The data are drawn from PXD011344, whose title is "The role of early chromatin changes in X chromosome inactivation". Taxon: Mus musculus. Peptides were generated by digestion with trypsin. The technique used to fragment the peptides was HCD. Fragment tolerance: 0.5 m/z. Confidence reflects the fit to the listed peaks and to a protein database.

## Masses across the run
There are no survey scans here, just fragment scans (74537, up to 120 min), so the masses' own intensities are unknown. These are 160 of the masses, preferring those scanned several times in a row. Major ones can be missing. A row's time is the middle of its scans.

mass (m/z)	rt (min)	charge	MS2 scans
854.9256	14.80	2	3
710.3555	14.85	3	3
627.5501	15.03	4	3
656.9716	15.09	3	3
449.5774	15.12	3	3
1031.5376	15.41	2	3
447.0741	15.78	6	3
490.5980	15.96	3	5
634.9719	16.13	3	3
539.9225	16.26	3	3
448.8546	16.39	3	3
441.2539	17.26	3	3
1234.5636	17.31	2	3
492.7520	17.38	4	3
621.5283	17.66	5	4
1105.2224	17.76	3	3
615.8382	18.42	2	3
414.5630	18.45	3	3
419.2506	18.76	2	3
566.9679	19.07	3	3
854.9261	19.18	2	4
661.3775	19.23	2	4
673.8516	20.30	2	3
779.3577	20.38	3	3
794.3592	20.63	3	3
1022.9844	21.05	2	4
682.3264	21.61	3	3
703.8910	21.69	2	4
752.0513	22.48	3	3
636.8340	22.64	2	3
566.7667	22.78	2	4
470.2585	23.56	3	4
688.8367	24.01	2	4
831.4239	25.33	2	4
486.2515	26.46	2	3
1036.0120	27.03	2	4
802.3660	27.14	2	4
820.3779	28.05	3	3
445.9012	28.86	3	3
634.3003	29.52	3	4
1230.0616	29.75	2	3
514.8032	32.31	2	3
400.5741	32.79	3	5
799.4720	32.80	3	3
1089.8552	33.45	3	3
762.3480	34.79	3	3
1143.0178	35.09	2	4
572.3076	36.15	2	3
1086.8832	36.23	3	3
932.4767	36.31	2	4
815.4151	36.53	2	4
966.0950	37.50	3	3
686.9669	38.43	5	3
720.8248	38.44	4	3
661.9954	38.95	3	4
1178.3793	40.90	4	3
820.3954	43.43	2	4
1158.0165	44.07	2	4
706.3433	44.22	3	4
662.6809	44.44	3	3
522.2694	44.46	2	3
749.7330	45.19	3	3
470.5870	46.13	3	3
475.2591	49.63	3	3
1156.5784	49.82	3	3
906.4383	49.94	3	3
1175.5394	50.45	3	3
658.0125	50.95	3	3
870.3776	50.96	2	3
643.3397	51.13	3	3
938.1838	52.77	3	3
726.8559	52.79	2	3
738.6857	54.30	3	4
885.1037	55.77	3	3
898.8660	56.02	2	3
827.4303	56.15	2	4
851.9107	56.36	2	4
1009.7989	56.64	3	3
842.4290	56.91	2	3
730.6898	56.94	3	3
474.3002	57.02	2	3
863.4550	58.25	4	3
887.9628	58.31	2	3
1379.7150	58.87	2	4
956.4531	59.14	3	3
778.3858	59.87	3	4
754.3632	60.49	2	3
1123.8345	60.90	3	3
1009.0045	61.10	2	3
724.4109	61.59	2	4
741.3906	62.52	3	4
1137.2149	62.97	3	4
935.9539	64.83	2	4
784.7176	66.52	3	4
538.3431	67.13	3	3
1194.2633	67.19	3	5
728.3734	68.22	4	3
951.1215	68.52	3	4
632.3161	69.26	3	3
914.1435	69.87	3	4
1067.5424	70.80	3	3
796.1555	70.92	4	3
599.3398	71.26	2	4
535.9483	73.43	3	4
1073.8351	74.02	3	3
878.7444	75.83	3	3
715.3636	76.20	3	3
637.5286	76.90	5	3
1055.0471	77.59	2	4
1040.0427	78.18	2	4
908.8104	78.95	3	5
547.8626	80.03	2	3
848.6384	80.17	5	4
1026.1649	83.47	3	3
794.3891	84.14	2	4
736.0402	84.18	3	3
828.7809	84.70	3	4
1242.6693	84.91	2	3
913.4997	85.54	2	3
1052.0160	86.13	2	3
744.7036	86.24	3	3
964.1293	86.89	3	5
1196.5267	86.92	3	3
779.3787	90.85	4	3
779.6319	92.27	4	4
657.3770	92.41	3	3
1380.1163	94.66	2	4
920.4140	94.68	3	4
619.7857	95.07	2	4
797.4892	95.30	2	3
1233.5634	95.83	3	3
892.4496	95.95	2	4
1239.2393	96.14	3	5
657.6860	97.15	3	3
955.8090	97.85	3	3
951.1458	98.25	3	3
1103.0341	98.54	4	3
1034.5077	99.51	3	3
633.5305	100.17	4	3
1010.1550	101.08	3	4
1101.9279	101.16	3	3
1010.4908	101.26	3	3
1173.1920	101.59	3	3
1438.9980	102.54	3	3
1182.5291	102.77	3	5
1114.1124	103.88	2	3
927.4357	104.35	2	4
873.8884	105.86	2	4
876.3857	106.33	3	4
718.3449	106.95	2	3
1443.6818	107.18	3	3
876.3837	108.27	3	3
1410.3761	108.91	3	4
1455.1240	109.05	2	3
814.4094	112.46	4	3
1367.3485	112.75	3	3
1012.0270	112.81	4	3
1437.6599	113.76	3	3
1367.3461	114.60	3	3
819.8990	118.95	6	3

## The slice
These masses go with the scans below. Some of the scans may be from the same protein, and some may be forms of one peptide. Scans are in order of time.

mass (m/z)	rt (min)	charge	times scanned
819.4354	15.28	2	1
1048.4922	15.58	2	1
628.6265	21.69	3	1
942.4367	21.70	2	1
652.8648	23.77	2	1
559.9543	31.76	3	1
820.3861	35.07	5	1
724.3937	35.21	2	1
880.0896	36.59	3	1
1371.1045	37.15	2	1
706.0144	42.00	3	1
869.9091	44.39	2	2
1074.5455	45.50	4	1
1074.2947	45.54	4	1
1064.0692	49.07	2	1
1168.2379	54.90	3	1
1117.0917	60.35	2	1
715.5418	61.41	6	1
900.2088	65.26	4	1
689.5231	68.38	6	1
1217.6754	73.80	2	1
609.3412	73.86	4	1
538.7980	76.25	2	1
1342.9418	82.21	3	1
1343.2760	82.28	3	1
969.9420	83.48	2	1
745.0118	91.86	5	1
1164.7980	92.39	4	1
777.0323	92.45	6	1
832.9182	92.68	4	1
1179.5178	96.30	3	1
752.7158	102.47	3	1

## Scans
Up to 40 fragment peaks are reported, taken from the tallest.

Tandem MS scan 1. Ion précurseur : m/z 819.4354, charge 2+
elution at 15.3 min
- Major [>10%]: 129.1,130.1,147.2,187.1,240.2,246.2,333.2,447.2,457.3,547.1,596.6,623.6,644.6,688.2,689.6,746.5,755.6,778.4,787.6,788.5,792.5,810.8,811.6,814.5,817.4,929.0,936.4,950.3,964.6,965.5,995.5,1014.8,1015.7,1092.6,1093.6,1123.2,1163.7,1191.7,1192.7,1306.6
Rank 1: GSYRGGSISVQVNSVK 90%
Source protein: Nucleolar and coiled-body phosphoprotein 1 (Nolc1, E9Q5C9)
Annotated peaks:
mz,ion
147.2,y(1)
246.2,y(2)
333.2,y(3)
778.4,b(8)
964.6,b(10)
1092.6,b(11)
547.1,b(11)²⁺
1191.7,b(12)
596.6,b(12)²⁺
746.5,b(15)²⁺
129.1,y(1)-H2O
1163.7,a(12)
447.2,y(4) or b(4)-NH3
810.8,prec-H2O²⁺
965.5,b(10) isotope
1093.6,b(11) isotope
1192.7,b(12) isotope

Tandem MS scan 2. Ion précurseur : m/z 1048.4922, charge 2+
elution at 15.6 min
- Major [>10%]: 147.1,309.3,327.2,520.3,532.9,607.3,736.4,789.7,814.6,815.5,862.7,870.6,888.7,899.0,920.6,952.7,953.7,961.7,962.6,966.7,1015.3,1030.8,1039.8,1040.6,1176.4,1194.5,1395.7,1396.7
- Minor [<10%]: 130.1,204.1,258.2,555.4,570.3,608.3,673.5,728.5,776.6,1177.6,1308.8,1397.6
Rank 1: SSPTQSLSNSNEKESPFEK 99%
Source protein: Proliferation marker protein Ki-67 (Mki67, E9PVX6)
Annotated peaks:
mz,ion
520.3,y(4)
607.3,y(5)
736.4,y(6)
1194.5,y(10)
1308.8,y(11)
1395.7,y(12)
862.7,y(15)²⁺
961.7,y(17)²⁺
130.1,y(1)-NH3
258.2,y(2)-H2O
952.7,y(17)-H2O²⁺
570.3,b(6)-H2O
673.5,a(7)
147.1,y(1) or a(2)
1039.8,prec-H2O²⁺
608.3,y(5) isotope
1396.7,y(12) isotope

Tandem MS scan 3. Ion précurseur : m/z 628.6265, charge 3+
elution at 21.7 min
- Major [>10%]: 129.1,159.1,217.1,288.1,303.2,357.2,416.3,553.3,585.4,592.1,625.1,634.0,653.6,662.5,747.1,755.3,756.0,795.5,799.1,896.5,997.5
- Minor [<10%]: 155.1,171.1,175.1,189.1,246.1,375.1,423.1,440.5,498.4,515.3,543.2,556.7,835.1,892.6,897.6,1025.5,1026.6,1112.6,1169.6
Rank 1: TDASWGPGSETNQHIGAR 99%
Source protein: Ubiquitin carboxyl-terminal hydrolase 54 (Usp54, Q8BL06)
Annotated peaks:
mz,ion
175.1,y(1)
246.1,y(2)
303.2,y(3)
416.3,y(4)
553.3,y(5)
795.5,y(7)
896.5,y(8)
1025.5,y(9)
1112.6,y(10)
1169.6,y(11)
585.4,y(11)²⁺
634.0,y(12)²⁺
423.1,y(12)³⁺
662.5,y(13)²⁺
755.3,y(14)²⁺
799.1,y(15)²⁺
217.1,b(2)
288.1,b(3)
375.1,b(4)
625.1,y(12)-H2O²⁺
357.2,b(4)-H2O
543.2,b(5)-H2O
189.1,a(2)
159.1,Imm-W
897.6,y(8) isotope
1026.6,y(9) isotope

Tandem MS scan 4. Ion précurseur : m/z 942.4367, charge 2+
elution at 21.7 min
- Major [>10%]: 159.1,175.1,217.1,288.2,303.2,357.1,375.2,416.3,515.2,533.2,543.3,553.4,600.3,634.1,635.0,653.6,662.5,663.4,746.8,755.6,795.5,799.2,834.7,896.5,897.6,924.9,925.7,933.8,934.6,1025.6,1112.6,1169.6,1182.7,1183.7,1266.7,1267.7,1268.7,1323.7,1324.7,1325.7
Same neutral mass as scan 3, in a different charge state and at about the same time. The peaks in common include scan 3's y(8), y(9), y(10), y(11), y(12)²⁺, y(13)²⁺, y(14)²⁺ and y(15)²⁺.
Rank 1: TDASWGPGSETNQHIGAR 99%
Source protein: Ubiquitin carboxyl-terminal hydrolase 54 (Usp54, Q8BL06)
Annotated peaks:
mz,ion
175.1,y(1)
303.2,y(3)
416.3,y(4)
553.4,y(5)
795.5,y(7)
896.5,y(8)
1025.6,y(9)
1112.6,y(10)
1169.6,y(11)
1266.7,y(12)
634.1,y(12)²⁺
1323.7,y(13)
662.5,y(13)²⁺
755.6,y(14)²⁺
799.2,y(15)²⁺
834.7,y(16)²⁺
217.1,b(2)
288.2,b(3)
375.2,b(4)
653.6,y(13)-H2O²⁺
357.1,b(4)-H2O
543.3,b(5)-H2O
600.3,b(6)-H2O
533.2,a(5)
933.8,prec-H2O²⁺
159.1,Imm-W
897.6,y(8) isotope
1267.7,y(12) isotope
1324.7,y(13) isotope

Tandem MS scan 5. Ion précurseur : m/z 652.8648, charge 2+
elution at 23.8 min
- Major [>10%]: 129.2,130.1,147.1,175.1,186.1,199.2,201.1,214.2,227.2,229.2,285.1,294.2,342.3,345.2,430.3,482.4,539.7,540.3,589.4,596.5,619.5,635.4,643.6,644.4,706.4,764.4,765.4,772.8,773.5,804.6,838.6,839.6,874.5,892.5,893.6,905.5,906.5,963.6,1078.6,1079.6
Rank 1: LLDAKEQAAAFK 99%
Source protein: ATP-dependent RNA helicase DHX29 (Dhx29, Q6PGC1)
Annotated peaks:
mz,ion
147.1,y(1)
294.2,y(2)
635.4,y(6)
764.4,y(7)
892.5,y(8)
963.6,y(9)
482.4,y(9)²⁺
1078.6,y(10)
596.5,y(11)²⁺
227.2,b(2)
342.3,b(3)
129.2,y(1)-H2O
874.5,y(8)-H2O
199.2,a(2)
643.6,prec-H2O²⁺
765.4,y(7) isotope
1079.6,y(10) isotope

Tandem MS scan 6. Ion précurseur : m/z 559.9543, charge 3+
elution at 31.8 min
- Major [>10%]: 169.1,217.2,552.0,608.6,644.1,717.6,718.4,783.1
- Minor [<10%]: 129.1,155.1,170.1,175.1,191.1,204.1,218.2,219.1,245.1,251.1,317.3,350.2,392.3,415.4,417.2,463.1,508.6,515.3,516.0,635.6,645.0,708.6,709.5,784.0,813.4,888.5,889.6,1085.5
Rank 1: IMFALSNAAGREQNR 99%
Source protein: Ubiquitin carboxyl-terminal hydrolase 54 (Usp54, Q8BL06)
Annotated peaks:
mz,ion
175.1,y(1)
417.2,y(3)
508.6,y(9)²⁺
552.0,y(10)²⁺
608.6,y(11)²⁺
644.1,y(12)²⁺
717.6,y(13)²⁺
783.1,y(14)²⁺
245.1,b(2)
1085.5,y(10)-NH3
217.2,a(2)

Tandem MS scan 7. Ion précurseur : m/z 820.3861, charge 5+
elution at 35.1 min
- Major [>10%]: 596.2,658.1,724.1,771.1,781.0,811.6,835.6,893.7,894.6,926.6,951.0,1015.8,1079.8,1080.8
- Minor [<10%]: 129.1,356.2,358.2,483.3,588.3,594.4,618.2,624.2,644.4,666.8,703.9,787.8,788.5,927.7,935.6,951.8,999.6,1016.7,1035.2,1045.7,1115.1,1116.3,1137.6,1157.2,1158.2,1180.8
Rank 1: ADKDVDAGRGEEAPEELSAGAEDPGANPQEDVQRPPAPGR 90%
Source protein: ATP-dependent RNA helicase DDX51 (Ddx51, Q6P9R1)
Annotated peaks:
mz,ion
594.4,y(6)
724.1,y(13)²⁺
781.0,y(14)²⁺
893.7,y(17)²⁺
951.0,y(18)²⁺
1015.8,y(19)²⁺
1079.8,y(21)²⁺
1115.1,y(22)²⁺
644.4,b(6)
358.2,b(7)²⁺
658.1,b(13)²⁺
771.1,b(15)²⁺
835.6,b(16)²⁺
935.6,b(18)²⁺
999.6,b(20)²⁺
1035.2,b(21)²⁺
1157.2,b(23)²⁺
926.6,b(18)-H2O²⁺

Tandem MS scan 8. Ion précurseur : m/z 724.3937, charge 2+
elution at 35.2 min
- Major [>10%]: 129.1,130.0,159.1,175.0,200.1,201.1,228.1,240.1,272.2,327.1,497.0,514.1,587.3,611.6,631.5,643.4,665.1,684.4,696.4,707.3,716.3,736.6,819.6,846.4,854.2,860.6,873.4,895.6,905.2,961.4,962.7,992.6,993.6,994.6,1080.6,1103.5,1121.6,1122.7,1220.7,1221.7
Rank 1: NIVEPTSGDLFKK 90%
Source protein: Proliferation marker protein Ki-67 (Mki67, E9PVX6)
Annotated peaks:
mz,ion
707.3,y(6)
895.6,y(8)
992.6,y(9)
497.0,y(9)²⁺
1121.6,y(10)
1220.7,y(11)
228.1,b(2)
327.1,b(3)
129.1,y(1)-H2O
1103.5,y(10)-H2O
200.1,a(2)
716.3,prec-NH3²⁺
993.6,y(9) isotope
1221.7,y(11) isotope

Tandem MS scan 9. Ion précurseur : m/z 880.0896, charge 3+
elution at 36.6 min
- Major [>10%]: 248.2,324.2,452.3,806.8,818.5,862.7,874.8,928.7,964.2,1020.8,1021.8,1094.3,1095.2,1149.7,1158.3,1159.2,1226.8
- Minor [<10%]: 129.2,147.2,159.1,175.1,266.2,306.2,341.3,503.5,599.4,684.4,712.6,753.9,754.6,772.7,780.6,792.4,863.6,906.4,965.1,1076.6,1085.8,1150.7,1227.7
Rank 1: SVHQFLAMCDRDETPQGVKYTGR 99%
Source protein: Ubiquitin carboxyl-terminal hydrolase 54 (Usp54, Q8BL06)
Annotated peaks:
mz,ion
175.1,y(1)
780.6,y(7)
503.5,y(9)²⁺
753.9,y(13)²⁺
862.7,y(15)²⁺
928.7,y(16)²⁺
964.2,y(17)²⁺
1020.8,y(18)²⁺
1094.3,y(19)²⁺
1158.3,y(20)²⁺
772.7,y(20)³⁺
1226.8,y(21)²⁺
818.5,y(21)³⁺
324.2,b(3)
452.3,b(4)
599.4,b(5)
712.6,b(6)
306.2,b(3)-H2O
159.1,a(2)
684.4,a(6)

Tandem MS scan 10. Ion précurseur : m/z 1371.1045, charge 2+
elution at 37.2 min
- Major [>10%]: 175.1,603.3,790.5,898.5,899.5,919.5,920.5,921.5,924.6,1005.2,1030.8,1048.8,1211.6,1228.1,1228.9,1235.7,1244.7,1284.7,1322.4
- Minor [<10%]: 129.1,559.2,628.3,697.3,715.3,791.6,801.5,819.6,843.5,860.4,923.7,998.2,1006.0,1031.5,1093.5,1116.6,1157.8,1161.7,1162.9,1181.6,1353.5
Rank 1: SSPSSSLSPGSGGTDSDSSYPPTPTTER 90%
Source protein: Calmin (Clmn, Q8C5W0)
Annotated peaks:
mz,ion
603.3,y(5)
801.5,y(7)
898.5,y(8)
1005.2,y(20)²⁺
1048.8,y(21)²⁺
1031.5,b(12)
628.3,b(7)-H2O
715.3,b(8)-H2O
1161.7,a(14)
175.1,b(2) or y(1)
1235.7,y(11) or y(25)²⁺
899.5,y(8) isotope

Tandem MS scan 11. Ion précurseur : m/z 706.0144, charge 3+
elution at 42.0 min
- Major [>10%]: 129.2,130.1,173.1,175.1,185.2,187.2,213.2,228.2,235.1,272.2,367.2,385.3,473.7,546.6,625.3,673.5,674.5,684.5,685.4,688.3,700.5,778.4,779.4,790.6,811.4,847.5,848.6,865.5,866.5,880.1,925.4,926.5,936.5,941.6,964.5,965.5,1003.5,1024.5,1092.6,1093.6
Against scan 1, this peptide measures about 478.17 Da heavier. Shared peaks include scan 1's b(8), b(10), b(11) and b(11)²⁺. Shifted by that mass: that scan's y(1) to 625.3 (y(5) here), y(3) to 811.4 (y(7) here).
Rank 1: GSYRGGSISVQVNSVKFDSE 90%
Source protein: Nucleolar and coiled-body phosphoprotein 1 (Nolc1, E9Q5C9)
Annotated peaks:
mz,ion
235.1,y(2)
625.3,y(5)
811.4,y(7)
925.4,y(8)
1024.5,y(9)
778.4,b(8)
865.5,b(9)
964.5,b(10)
1092.6,b(11)
546.6,b(11)²⁺
941.6,b(18)²⁺
779.4,b(8) isotope
866.5,b(9) isotope
926.5,y(8) isotope
965.5,b(10) isotope
1093.6,b(11) isotope

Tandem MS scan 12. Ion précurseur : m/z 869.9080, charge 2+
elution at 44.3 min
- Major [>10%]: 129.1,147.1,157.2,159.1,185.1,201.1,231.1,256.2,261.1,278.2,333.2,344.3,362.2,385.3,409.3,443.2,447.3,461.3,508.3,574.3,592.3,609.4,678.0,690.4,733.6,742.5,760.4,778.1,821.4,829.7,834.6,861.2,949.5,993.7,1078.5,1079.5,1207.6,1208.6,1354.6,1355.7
Rank 1: ALAEFEEKMNENWK 99%
Source protein: Protein FAM133B (Fam133b, Q9CVI2)
Annotated peaks:
mz,ion
147.1,y(1)
333.2,y(2)
447.3,y(3)
690.4,y(5)
821.4,y(6)
949.5,y(7)
1078.5,y(8)
1207.6,y(9)
1354.6,y(10)
678.0,y(10)²⁺
742.5,y(11)²⁺
778.1,y(12)²⁺
834.6,y(13)²⁺
185.1,b(2)
256.2,b(3)
385.3,b(4)
129.1,y(1)-H2O
733.6,y(11)-H2O²⁺
157.2,a(2)
861.2,prec-H2O²⁺
159.1,Imm-W
1079.5,y(8) isotope
1208.6,y(9) isotope
1355.7,y(10) isotope

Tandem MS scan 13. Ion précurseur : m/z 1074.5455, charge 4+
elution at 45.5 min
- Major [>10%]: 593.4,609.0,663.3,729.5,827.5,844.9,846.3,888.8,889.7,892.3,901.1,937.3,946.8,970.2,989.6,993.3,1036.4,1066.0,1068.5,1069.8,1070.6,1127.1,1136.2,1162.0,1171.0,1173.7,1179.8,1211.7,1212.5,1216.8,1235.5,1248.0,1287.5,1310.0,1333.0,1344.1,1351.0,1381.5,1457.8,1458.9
Rank 1: HQGLQVPHAQSWGNLFHSPSHPSAVHPGSPPSSNLHVPLR picked at isotope +1 55%
Source protein: Ubiquitin carboxyl-terminal hydrolase 54 (Usp54, Q8BL06), if the peptide is right
Annotated peaks:
mz,ion
1216.8,y(11)
609.0,y(11)²⁺
1457.8,y(14)
729.5,y(14)²⁺
1248.0,y(24)²⁺
1211.7,y(34)³⁺
1344.1,y(38)³⁺
663.3,b(6)
827.5,b(15)²⁺
1173.7,b(21)²⁺
1351.0,b(25)²⁺
946.8,b(26)³⁺
1458.9,b(27)-H2O²⁺
901.1,b(16)²⁺ or b(25)³⁺
1069.8,prec-H2O⁴⁺

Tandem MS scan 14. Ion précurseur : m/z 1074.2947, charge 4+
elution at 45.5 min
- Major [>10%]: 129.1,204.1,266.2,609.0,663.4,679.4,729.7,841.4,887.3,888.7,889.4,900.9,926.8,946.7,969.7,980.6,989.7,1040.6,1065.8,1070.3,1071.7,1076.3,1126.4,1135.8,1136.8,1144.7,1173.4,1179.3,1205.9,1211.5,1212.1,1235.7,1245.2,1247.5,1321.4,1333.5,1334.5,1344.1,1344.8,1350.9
Rank 1: HQGLQVPHAQSWGNLFHSPSHPSAVHPGSPPSSNLHVPLR 90%
Source protein: Ubiquitin carboxyl-terminal hydrolase 54 (Usp54, Q8BL06)
Annotated peaks:
mz,ion
609.0,y(11)²⁺
729.7,y(14)²⁺
926.8,y(18)²⁺
1135.8,y(22)²⁺
1179.3,y(23)²⁺
1247.5,y(24)²⁺
1321.4,y(25)²⁺
1211.5,y(34)³⁺
1344.1,y(38)³⁺
266.2,b(2)
663.4,b(6)
969.7,b(17)²⁺
1350.9,b(25)²⁺
946.7,b(26)³⁺
900.9,b(16)²⁺ or b(25)³⁺

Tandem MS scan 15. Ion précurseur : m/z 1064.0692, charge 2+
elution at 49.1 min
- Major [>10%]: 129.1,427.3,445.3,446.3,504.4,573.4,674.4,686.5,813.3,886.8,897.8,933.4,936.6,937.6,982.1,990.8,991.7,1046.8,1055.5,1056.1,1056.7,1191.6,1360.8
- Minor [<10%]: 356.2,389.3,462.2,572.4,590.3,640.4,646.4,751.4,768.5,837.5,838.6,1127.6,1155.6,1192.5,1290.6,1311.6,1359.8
Rank 1: QVQFHQGFGDLAILKPSNK 99%
Source protein: Unconventional myosin-Ie (Myo1e, E9Q634)
Annotated peaks:
mz,ion
445.3,y(4)
573.4,y(5)
686.5,y(6)
1155.6,y(11)
1359.8,y(13)
813.3,y(15)²⁺
886.8,y(16)²⁺
356.2,b(3)
640.4,b(5)
768.5,b(6)
129.1,y(1)-H2O
427.3,y(4)-H2O
751.4,b(6)-NH3
1127.6,b(10)-NH3
1311.6,b(12)-NH3
1055.5,prec-H2O²⁺
446.3,y(4) isotope

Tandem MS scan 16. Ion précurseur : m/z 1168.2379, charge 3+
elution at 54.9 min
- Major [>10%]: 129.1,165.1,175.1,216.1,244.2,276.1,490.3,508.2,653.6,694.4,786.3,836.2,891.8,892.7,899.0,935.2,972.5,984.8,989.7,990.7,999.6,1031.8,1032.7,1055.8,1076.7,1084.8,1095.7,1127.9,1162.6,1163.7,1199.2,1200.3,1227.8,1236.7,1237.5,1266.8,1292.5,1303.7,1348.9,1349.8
Rank 1: FQSQADQDQQASGLQSPPSRDLSPTLLDNSAAK picked at isotope +2 50% or FQSQADQDQQASGLQ[+0.9840]SPPSRDLSPTLLDNSAAK picked at isotope +1 30% or FQSQADQDQQASGLQSPPSRDLSPTLLDN[+0.9840]SAAK picked at isotope +1 10%
Source protein: CTTNBP2 N-terminal-like protein (Cttnbp2nl, Q99LJ0)
Annotated peaks (first sequence):
mz,ion
490.3,y(5)
891.8,y(17)²⁺
935.2,y(18)²⁺
1055.8,y(20)²⁺
1127.9,y(22)²⁺
1348.9,y(26)²⁺
276.1,b(2)
1236.7,b(23)²⁺
129.1,y(1)-H2O

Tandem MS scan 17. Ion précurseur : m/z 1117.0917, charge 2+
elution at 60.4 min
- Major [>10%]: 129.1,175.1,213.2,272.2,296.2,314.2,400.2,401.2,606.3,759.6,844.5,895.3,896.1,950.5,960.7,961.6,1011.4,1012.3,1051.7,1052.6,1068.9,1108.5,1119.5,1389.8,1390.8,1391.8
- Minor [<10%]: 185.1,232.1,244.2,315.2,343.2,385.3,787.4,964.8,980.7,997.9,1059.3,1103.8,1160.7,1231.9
Rank 1: VLTMPACKPQLTYTATLPER 99%
Source protein: Ubiquitin carboxyl-terminal hydrolase 54 (Usp54, Q8BL06)
Annotated peaks:
mz,ion
175.1,y(1)
401.2,y(3)
787.4,y(7)
950.5,y(8)
1051.7,y(9)
1389.8,y(12)
759.6,y(13)²⁺
895.3,y(16)²⁺
960.7,y(17)²⁺
1011.4,y(18)²⁺
213.2,b(2)
314.2,b(3)
844.5,b(8)
296.2,b(3)-H2O
1052.6,b(10)-NH3
185.1,a(2)
1390.8,y(12) isotope

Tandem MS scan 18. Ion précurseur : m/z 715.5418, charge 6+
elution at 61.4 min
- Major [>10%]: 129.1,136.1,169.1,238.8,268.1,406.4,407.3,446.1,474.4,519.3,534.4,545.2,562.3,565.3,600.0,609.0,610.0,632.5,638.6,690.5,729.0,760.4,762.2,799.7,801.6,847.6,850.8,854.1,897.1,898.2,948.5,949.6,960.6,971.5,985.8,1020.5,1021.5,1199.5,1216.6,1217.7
Rank 1: RLHSAPGLDLSKPLTAEMEHVLYEPSTVPVSQDSSNVRK 90%
Source protein: Ubiquitin carboxyl-terminal hydrolase 54 (Usp54, Q8BL06)
Annotated peaks:
mz,ion
690.5,y(6)
1020.5,y(9)
1216.6,y(11)
609.0,y(11)²⁺
565.3,b(5)
474.4,b(9)²⁺
638.6,b(12)²⁺
729.0,b(20)³⁺
799.7,b(22)³⁺
854.1,b(23)³⁺
897.1,b(24)³⁺
129.1,a(1) or y(1)-H2O
136.1,Imm-Y
1021.5,y(9) isotope
1217.7,y(11) isotope

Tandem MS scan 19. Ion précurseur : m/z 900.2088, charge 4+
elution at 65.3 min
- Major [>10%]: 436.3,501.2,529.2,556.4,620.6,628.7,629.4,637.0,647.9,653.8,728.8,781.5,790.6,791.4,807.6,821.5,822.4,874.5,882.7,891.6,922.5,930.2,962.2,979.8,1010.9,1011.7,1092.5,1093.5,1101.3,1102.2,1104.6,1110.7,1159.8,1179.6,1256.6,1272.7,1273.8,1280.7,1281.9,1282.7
Rank 1: RTEVKPSTVISGNSSSNNVSSSVTSGLTGWAAFAAK 90%
Source protein: Integrator complex subunit 12 (Ints12, Q9D168)
Annotated peaks:
mz,ion
436.3,y(4)
821.5,y(8)
922.5,y(9)
1092.5,y(11)
1179.6,y(12)
1280.7,y(13)
556.4,b(10)²⁺
628.7,b(12)²⁺
728.8,b(14)²⁺
930.2,b(18)²⁺
620.6,b(18)³⁺
979.8,b(19)²⁺
653.8,b(19)³⁺
1159.8,b(23)²⁺
822.4,y(8) isotope
1093.5,y(11) isotope
1281.9,y(13) isotope

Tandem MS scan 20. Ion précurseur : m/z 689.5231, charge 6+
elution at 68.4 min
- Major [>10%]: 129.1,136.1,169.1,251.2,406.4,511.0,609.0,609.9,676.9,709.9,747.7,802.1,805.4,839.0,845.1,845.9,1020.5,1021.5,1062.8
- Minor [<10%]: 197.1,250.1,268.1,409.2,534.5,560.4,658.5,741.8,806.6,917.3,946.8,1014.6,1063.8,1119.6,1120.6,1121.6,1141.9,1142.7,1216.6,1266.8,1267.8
Relative to scan 18, the neutral mass is about 156.11 Da lighter. Shared peaks include scan 18's y(9). Shifted by that mass, divided by the ion's charge: that scan's b(5) to 409.2 (b(4) here), b(20)³⁺ to 676.9 (b(19)³⁺ here), b(22)³⁺ to 747.7 (b(21)³⁺ here), b(23)³⁺ to 802.1 (b(22)³⁺ here), b(24)³⁺ to 845.1 (b(23)³⁺ here).
Rank 1: LHSAPGLDLSKPLTAEMEHVLYEPSTVPVSQDSSNVRK 90%
Source protein: Ubiquitin carboxyl-terminal hydrolase 54 (Usp54, Q8BL06)
Annotated peaks:
mz,ion
805.4,y(7)
1020.5,y(9)
511.0,y(9)²⁺
1121.6,y(20)²⁺
251.2,b(2)
409.2,b(4)
1014.6,b(19)²⁺
676.9,b(19)³⁺
709.9,b(20)³⁺
747.7,b(21)³⁺
802.1,b(22)³⁺
1266.8,b(23)²⁺
845.1,b(23)³⁺
129.1,y(1)-H2O
560.4,b(11)²⁺ or y(10)²⁺
609.0,b(12)²⁺ or y(11)²⁺
658.5,b(7)-H2O or y(12)²⁺
136.1,Imm-Y
1021.5,y(9) isotope

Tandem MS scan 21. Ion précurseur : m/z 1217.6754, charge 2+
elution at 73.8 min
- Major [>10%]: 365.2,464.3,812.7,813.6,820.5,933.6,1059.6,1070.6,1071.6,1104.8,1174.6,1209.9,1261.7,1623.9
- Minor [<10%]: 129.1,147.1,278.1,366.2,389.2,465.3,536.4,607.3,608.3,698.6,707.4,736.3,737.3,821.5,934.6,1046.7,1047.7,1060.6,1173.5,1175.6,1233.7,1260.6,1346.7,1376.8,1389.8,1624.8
Rank 1: VQHVKDIILQSNPLLEAFGNAK 99%
Source protein: Unconventional myosin-Ie (Myo1e, E9Q634) (or a close relative)
Annotated peaks:
mz,ion
147.1,y(1)
389.2,y(4)
536.4,y(5)
607.3,y(6)
736.3,y(7)
1059.6,y(10)
1260.6,y(12)
365.2,b(3)
464.3,b(4)
707.4,b(6)
820.5,b(7)
933.6,b(8)
1046.7,b(9)
1174.6,b(10)
1261.7,b(11)
129.1,y(1)-H2O
1233.7,a(11)
366.2,b(3) isotope
465.3,b(4) isotope
934.6,b(8) isotope
1175.6,b(10) isotope

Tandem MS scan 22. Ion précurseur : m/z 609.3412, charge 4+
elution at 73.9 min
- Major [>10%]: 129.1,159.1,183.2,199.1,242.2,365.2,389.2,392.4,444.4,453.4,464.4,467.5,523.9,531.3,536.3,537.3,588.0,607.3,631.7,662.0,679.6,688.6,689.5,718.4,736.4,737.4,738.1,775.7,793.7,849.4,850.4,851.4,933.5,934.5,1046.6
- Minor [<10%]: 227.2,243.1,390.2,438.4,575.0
Same neutral mass as scan 21, in a different charge state and at about the same time. Shared peaks include that scan's b(3), b(4), b(8), b(9), y(4), y(5), y(6) and y(7).
Rank 1: VQHVKDIILQSNPLLEAFGNAK 99%
Source protein: Unconventional myosin-Ie (Myo1e, E9Q634) (or a close relative)
Annotated peaks:
mz,ion
389.2,y(4)
536.3,y(5)
607.3,y(6)
736.4,y(7)
849.4,y(8)
365.2,b(3)
183.2,b(3)²⁺
464.4,b(4)
933.5,b(8)
467.5,b(8)²⁺
1046.6,b(9)
523.9,b(9)²⁺
631.7,b(11)²⁺
688.6,b(12)²⁺
793.7,b(14)²⁺
129.1,y(1)-H2O
718.4,y(7)-H2O
679.6,b(12)-H2O²⁺
390.2,y(4) isotope
537.3,y(5) isotope
737.4,y(7) isotope
850.4,y(8) isotope
934.5,b(8) isotope

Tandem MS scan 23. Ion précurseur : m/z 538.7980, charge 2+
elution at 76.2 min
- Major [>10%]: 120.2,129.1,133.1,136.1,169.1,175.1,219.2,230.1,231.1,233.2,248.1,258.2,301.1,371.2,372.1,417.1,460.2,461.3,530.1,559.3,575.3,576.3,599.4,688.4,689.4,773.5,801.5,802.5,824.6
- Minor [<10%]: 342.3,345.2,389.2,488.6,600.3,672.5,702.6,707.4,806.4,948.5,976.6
Rank 1: QFLIDWVR 99%
Source protein: ATP-dependent RNA helicase DHX29 (Dhx29, Q6PGC1)
Annotated peaks:
mz,ion
175.1,y(1)
460.2,y(3)
575.3,y(4)
688.4,y(5)
801.5,y(6)
948.5,y(7)
389.2,b(3)
258.2,b(2)-H2O
371.2,b(3)-H2O
599.4,b(5)-H2O
248.1,a(2)
530.1,prec-H2O²⁺
120.2,Imm-F
461.3,y(3) isotope
576.3,y(4) isotope
689.4,y(5) isotope
802.5,y(6) isotope

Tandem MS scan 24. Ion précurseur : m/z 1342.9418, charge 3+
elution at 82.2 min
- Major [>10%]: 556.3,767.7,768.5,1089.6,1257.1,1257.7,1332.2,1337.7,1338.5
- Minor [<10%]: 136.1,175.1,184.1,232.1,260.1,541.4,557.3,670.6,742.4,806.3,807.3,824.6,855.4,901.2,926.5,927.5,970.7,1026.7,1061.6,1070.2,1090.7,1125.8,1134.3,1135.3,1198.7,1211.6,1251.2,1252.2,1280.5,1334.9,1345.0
Rank 1: QMPYFGEKEVEMYQGAAQYENPPHIYALADSMYR 90%
Source protein: Unconventional myosin-Ie (Myo1e, E9Q634)
Annotated peaks:
mz,ion
175.1,y(1)
556.3,y(4)
742.4,y(6)
855.4,y(7)
926.5,y(8)
1089.6,y(9)
670.6,y(11)²⁺
767.7,y(13)²⁺
824.6,y(14)²⁺
970.7,y(16)²⁺
1070.2,y(18)²⁺
1134.3,y(20)²⁺
260.1,b(2)
232.1,a(2)
1345.0,b(23)²⁺ or y(23)²⁺
136.1,Imm-Y
557.3,y(4) isotope
927.5,y(8) isotope
1090.7,y(9) isotope

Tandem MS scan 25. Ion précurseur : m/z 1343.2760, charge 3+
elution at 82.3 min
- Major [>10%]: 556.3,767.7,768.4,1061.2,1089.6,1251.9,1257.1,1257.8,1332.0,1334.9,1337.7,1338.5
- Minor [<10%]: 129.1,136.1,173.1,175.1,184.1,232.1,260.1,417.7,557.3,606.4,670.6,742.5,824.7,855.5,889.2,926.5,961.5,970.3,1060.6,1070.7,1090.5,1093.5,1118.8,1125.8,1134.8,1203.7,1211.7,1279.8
Rank 1: QMPYFGEKEVEMYQGAAQYENPPHIYALADSMYR picked at isotope +1 80%
Source protein: Unconventional myosin-Ie (Myo1e, E9Q634), if the peptide is right
Annotated peaks:
mz,ion
175.1,y(1)
556.3,y(4)
742.5,y(6)
855.5,y(7)
926.5,y(8)
1089.6,y(9)
767.7,y(13)²⁺
824.7,y(14)²⁺
889.2,y(15)²⁺
1279.8,y(22)²⁺
1257.1,y(32)³⁺
260.1,b(2)
1338.5,b(11)
1061.2,y(18)-H2O²⁺
1093.5,b(9)-NH3
232.1,a(2)
136.1,Imm-Y
1090.5,y(9) isotope

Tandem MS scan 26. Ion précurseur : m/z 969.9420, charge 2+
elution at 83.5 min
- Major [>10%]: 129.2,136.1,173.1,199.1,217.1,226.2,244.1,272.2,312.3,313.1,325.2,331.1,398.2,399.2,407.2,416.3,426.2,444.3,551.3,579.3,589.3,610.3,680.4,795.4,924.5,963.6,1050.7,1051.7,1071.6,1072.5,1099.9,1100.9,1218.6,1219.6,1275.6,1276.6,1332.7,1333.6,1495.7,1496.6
Rank 1: GGESIYGGFFEDESFAVK 99%
Source protein: Peptidyl-prolyl cis-trans isomerase G (Ppig, A2AR02)
Annotated peaks:
mz,ion
551.3,y(5)
680.4,y(6)
795.4,y(7)
924.5,y(8)
1071.6,y(9)
1218.6,y(10)
1275.6,y(11)
1332.7,y(12)
1495.7,y(13)
244.1,b(3)
331.1,b(4)
444.3,b(5)
129.2,y(1)-H2O
226.2,b(3)-H2O
313.1,b(4)-H2O
426.2,b(5)-H2O
589.3,b(6)-H2O
416.3,a(5)
579.3,a(6)
136.1,Imm-Y
1072.5,y(9) isotope
1219.6,y(10) isotope
1276.6,y(11) isotope
1333.6,y(12) isotope
1496.6,y(13) isotope

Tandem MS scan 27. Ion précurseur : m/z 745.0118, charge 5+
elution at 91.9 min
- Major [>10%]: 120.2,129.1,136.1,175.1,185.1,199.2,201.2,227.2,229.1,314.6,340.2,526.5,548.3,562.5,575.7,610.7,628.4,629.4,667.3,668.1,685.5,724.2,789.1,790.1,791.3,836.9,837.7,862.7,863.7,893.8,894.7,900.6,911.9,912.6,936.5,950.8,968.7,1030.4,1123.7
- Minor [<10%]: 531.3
Rank 1: ALKGQHFLLDPLLPELLVFPAQTDLHEHPLYR 90%
Source protein: 28S rRNA (cytosine-C(5))-methyltransferase (Nsun5, Q8K4F6)
Annotated peaks:
mz,ion
175.1,y(1)
548.3,y(4)
685.5,y(5)
789.1,y(13)²⁺
862.7,y(14)²⁺
968.7,y(16)²⁺
185.1,b(2)
1123.7,b(10)
562.5,b(10)²⁺
724.2,b(13)²⁺
836.9,b(15)²⁺
893.8,b(16)²⁺
531.3,y(4)-NH3
667.3,y(5)-H2O or b(12)²⁺
120.2,Imm-F
136.1,Imm-Y

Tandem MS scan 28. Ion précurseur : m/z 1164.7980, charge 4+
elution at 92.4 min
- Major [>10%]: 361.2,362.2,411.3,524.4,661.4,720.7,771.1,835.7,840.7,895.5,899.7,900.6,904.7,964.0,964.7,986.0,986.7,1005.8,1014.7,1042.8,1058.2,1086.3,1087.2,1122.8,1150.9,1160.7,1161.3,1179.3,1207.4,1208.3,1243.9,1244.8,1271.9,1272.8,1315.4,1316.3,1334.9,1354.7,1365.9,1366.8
Rank 1: SPILLHPHWDQDTEQETSELESLYQASLQASSHTAYSDWR 99%
Source protein: Ubiquitin carboxyl-terminal hydrolase 54 (Usp54, Q8BL06)
Annotated peaks:
mz,ion
361.2,y(2)
840.7,y(15)²⁺
904.7,y(16)²⁺
986.0,y(17)²⁺
1042.8,y(18)²⁺
1086.3,y(19)²⁺
1150.9,y(20)²⁺
1207.4,y(21)²⁺
1271.9,y(22)²⁺
1315.4,y(23)²⁺
1365.9,y(24)²⁺
411.3,b(4)
524.4,b(5)
661.4,b(6)
895.5,b(8)
720.7,b(12)²⁺
771.1,b(13)²⁺
835.7,b(14)²⁺
899.7,b(15)²⁺
964.0,b(16)²⁺
1014.7,b(17)²⁺
1058.2,b(18)²⁺
1179.3,b(20)²⁺
1243.9,b(21)²⁺
1334.9,b(23)-H2O²⁺
1122.8,b(19)²⁺ or y(9)
1160.7,prec-H2O⁴⁺
362.2,y(2) isotope

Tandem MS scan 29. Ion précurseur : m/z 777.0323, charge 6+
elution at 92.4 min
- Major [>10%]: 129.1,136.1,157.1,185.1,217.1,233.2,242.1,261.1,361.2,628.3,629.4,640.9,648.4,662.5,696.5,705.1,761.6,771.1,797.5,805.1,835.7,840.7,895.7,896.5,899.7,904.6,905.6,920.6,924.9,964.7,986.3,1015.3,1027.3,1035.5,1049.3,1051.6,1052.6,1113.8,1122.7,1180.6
Rank 1: SPILLHPHWDQDTEQETSELESLYQASLQASSHTAYSDWR picked at isotope +1 75%
Source protein: Ubiquitin carboxyl-terminal hydrolase 54 (Usp54, Q8BL06), if the peptide is right
Annotated peaks:
mz,ion
361.2,y(2)
797.5,y(6)
1035.5,y(8)
1122.7,y(9)
640.9,y(11)²⁺
705.1,y(12)²⁺
840.7,y(15)²⁺
904.6,y(16)²⁺
986.3,y(17)²⁺
185.1,b(2)
895.7,b(8)
771.1,b(13)²⁺
835.7,b(14)²⁺
899.7,b(15)²⁺
896.5,b(23)³⁺
1049.3,b(18)-H2O²⁺
157.1,a(2) or y(1)-H2O
805.1,y(14)²⁺ or y(21)³⁺
136.1,Imm-Y

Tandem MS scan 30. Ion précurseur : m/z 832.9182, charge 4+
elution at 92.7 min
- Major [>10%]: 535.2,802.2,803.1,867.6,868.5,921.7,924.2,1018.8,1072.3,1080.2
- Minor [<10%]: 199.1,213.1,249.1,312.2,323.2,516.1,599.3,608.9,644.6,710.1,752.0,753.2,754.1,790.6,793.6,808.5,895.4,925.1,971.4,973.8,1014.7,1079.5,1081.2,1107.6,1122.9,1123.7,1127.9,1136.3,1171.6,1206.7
Rank 1: LYPPQPQFLSPDVLMPSMAGEPYRPPGTSR 99%
Source protein: Ubiquitin carboxyl-terminal hydrolase 54 (Usp54, Q8BL06)
Annotated peaks:
mz,ion
608.9,y(11)²⁺
802.2,y(15)²⁺
535.2,y(15)³⁺
867.6,y(16)²⁺
924.2,y(17)²⁺
973.8,y(18)²⁺
1079.5,y(20)²⁺
599.3,b(5)
971.4,b(8)
1171.6,b(10)
249.1,a(2)

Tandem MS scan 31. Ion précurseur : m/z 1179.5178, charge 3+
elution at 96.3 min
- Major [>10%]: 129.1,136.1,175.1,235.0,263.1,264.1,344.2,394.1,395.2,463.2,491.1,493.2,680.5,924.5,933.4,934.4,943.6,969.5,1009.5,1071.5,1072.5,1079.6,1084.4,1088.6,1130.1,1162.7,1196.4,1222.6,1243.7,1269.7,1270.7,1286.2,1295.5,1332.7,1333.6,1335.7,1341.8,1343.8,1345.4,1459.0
Rank 1: DFMVQGGDFSEGN[+0.9840]GRGGESIYGGFFEDESFAVK 35% or DFMVQGGDFSEGNGRGGESIYGGFFEDESFAVK picked at isotope +1 30%
Source protein: Peptidyl-prolyl cis-trans isomerase G (Ppig, A2AR02), if the peptide is right
Annotated peaks (first sequence):
mz,ion
680.5,y(6)
924.5,y(8)
463.2,y(8)²⁺
1071.5,y(9)
1332.7,y(12)
1162.7,y(22)²⁺
1270.7,y(24)²⁺
1343.8,y(25)²⁺
1459.0,y(28)²⁺
263.1,b(2)
394.1,b(3)
493.2,b(4)
1084.4,b(10)
129.1,y(1)-H2O
1196.4,b(11)-NH3
235.0,a(2)
136.1,Imm-Y
395.2,b(3) isotope

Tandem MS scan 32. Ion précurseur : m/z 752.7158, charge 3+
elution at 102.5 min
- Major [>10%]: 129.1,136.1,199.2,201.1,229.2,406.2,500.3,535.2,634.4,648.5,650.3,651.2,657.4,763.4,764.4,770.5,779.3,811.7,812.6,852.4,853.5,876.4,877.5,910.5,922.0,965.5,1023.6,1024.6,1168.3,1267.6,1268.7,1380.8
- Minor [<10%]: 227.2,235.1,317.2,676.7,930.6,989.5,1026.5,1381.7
Rank 1: STQVPHFLLEDLLLDECGAR 90%
Source protein: ATP-dependent RNA helicase DHX29 (Dhx29, Q6PGC1)
Annotated peaks:
mz,ion
406.2,y(4)
535.2,y(5)
650.3,y(6)
763.4,y(7)
876.4,y(8)
989.5,y(9)
317.2,b(3)
910.5,b(8)
1023.6,b(9)
1267.6,b(11)
634.4,b(11)²⁺
1380.8,b(12)
229.2,y(2)-NH3
852.4,b(15)-H2O²⁺
651.2,y(6) isotope
764.4,y(7) isotope
877.5,y(8) isotope
1268.7,b(11) isotope
1381.7,b(12) isotope

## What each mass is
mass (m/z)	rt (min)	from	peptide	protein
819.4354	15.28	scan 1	GSYRGGSISVQVNSVK	Nolc1
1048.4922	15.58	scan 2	SSPTQSLSNSNEKESPFEK	Mki67
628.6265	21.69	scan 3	TDASWGPGSETNQHIGAR	Usp54
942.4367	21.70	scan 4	TDASWGPGSETNQHIGAR	Usp54
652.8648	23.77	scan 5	LLDAKEQAAAFK	Dhx29
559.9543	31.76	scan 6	IMFALSNAAGREQNR	Usp54
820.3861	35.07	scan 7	ADKDVDAGRGEEAPEELSAGAEDPGANPQEDVQRPPAPGR	Ddx51
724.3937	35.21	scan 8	NIVEPTSGDLFKK	Mki67
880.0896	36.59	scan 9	SVHQFLAMCDRDETPQGVKYTGR	Usp54
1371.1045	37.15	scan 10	SSPSSSLSPGSGGTDSDSSYPPTPTTER	Clmn
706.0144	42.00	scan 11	GSYRGGSISVQVNSVKFDSE	Nolc1
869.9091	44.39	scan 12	ALAEFEEKMNENWK	Fam133b
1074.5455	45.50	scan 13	HQGLQVPHAQSWGNLFHSPSHPSAVHPGSPPSSNLHVPLR picked at isotope +1 (uncertain)	Usp54, if the peptide is right
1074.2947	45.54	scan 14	HQGLQVPHAQSWGNLFHSPSHPSAVHPGSPPSSNLHVPLR	Usp54
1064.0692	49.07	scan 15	QVQFHQGFGDLAILKPSNK	Myo1e
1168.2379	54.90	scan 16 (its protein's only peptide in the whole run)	FQSQADQDQQASGLQSPPSRDLSPTLLDNSAAK picked at isotope +2 (uncertain)	Cttnbp2nl (rests on one peptide)
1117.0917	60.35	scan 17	VLTMPACKPQLTYTATLPER	Usp54
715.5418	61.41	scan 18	RLHSAPGLDLSKPLTAEMEHVLYEPSTVPVSQDSSNVRK	Usp54
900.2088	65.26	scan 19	RTEVKPSTVISGNSSSNNVSSSVTSGLTGWAAFAAK	Ints12
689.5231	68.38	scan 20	LHSAPGLDLSKPLTAEMEHVLYEPSTVPVSQDSSNVRK	Usp54
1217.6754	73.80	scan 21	VQHVKDIILQSNPLLEAFGNAK	Myo1e (or a close relative)
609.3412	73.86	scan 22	VQHVKDIILQSNPLLEAFGNAK	Myo1e (or a close relative)
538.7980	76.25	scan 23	QFLIDWVR	Dhx29
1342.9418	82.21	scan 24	QMPYFGEKEVEMYQGAAQYENPPHIYALADSMYR	Myo1e
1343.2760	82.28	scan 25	QMPYFGEKEVEMYQGAAQYENPPHIYALADSMYR picked at isotope +1 (uncertain)	Myo1e, if the peptide is right
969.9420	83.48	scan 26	GGESIYGGFFEDESFAVK	Ppig
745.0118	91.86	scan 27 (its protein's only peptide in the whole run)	ALKGQHFLLDPLLPELLVFPAQTDLHEHPLYR	Nsun5 (rests on one peptide)
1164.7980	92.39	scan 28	SPILLHPHWDQDTEQETSELESLYQASLQASSHTAYSDWR	Usp54
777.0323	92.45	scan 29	SPILLHPHWDQDTEQETSELESLYQASLQASSHTAYSDWR picked at isotope +1 (uncertain)	Usp54, if the peptide is right
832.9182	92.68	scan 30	LYPPQPQFLSPDVLMPSMAGEPYRPPGTSR	Usp54
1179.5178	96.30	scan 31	DFMVQGGDFSEGN[+0.9840]GRGGESIYGGFFEDESFAVK (only a guess)	Ppig, if the peptide is right
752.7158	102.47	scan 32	STQVPHFLLEDLLLDECGAR	Dhx29

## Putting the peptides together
- Scans 1 and 11: 2 peptides of Nucleolar and coiled-body phosphoprotein 1 (Nolc1, E9Q5C9). These scans cover residues 683-702 of its 702 residues.
- Scans 2 and 8: 2 peptides of Proliferation marker protein Ki-67 (Mki67, E9PVX6). These scans cover residues 187-199 and 212-230 of its 3177 residues.
- Scans 3, 4, 6, 9, 14, 17, 18, 20, 28 and 30: 9 peptides of Ubiquitin carboxyl-terminal hydrolase 54 (Usp54, Q8BL06). These scans cover residues 1249-1288, 1309-1347, 1377-1429, 1442-1519 and 1565-1579 of its 1588 residues. Scans 13 and 29 may belong here too.
- Scans 5, 23 and 32: 3 peptides of ATP-dependent RNA helicase DHX29 (Dhx29, Q6PGC1). These scans cover residues 269-280, 379-386 and 601-620 of its 1365 residues.
- Scans 15, 21, 22 and 24: 3 peptides of Unconventional myosin-Ie (Myo1e, E9Q634). These scans cover residues 64-97, 139-160 and 896-914 of its 1107 residues. 1 of the peptides could also come from a close relative. Scan 25 may belong here too.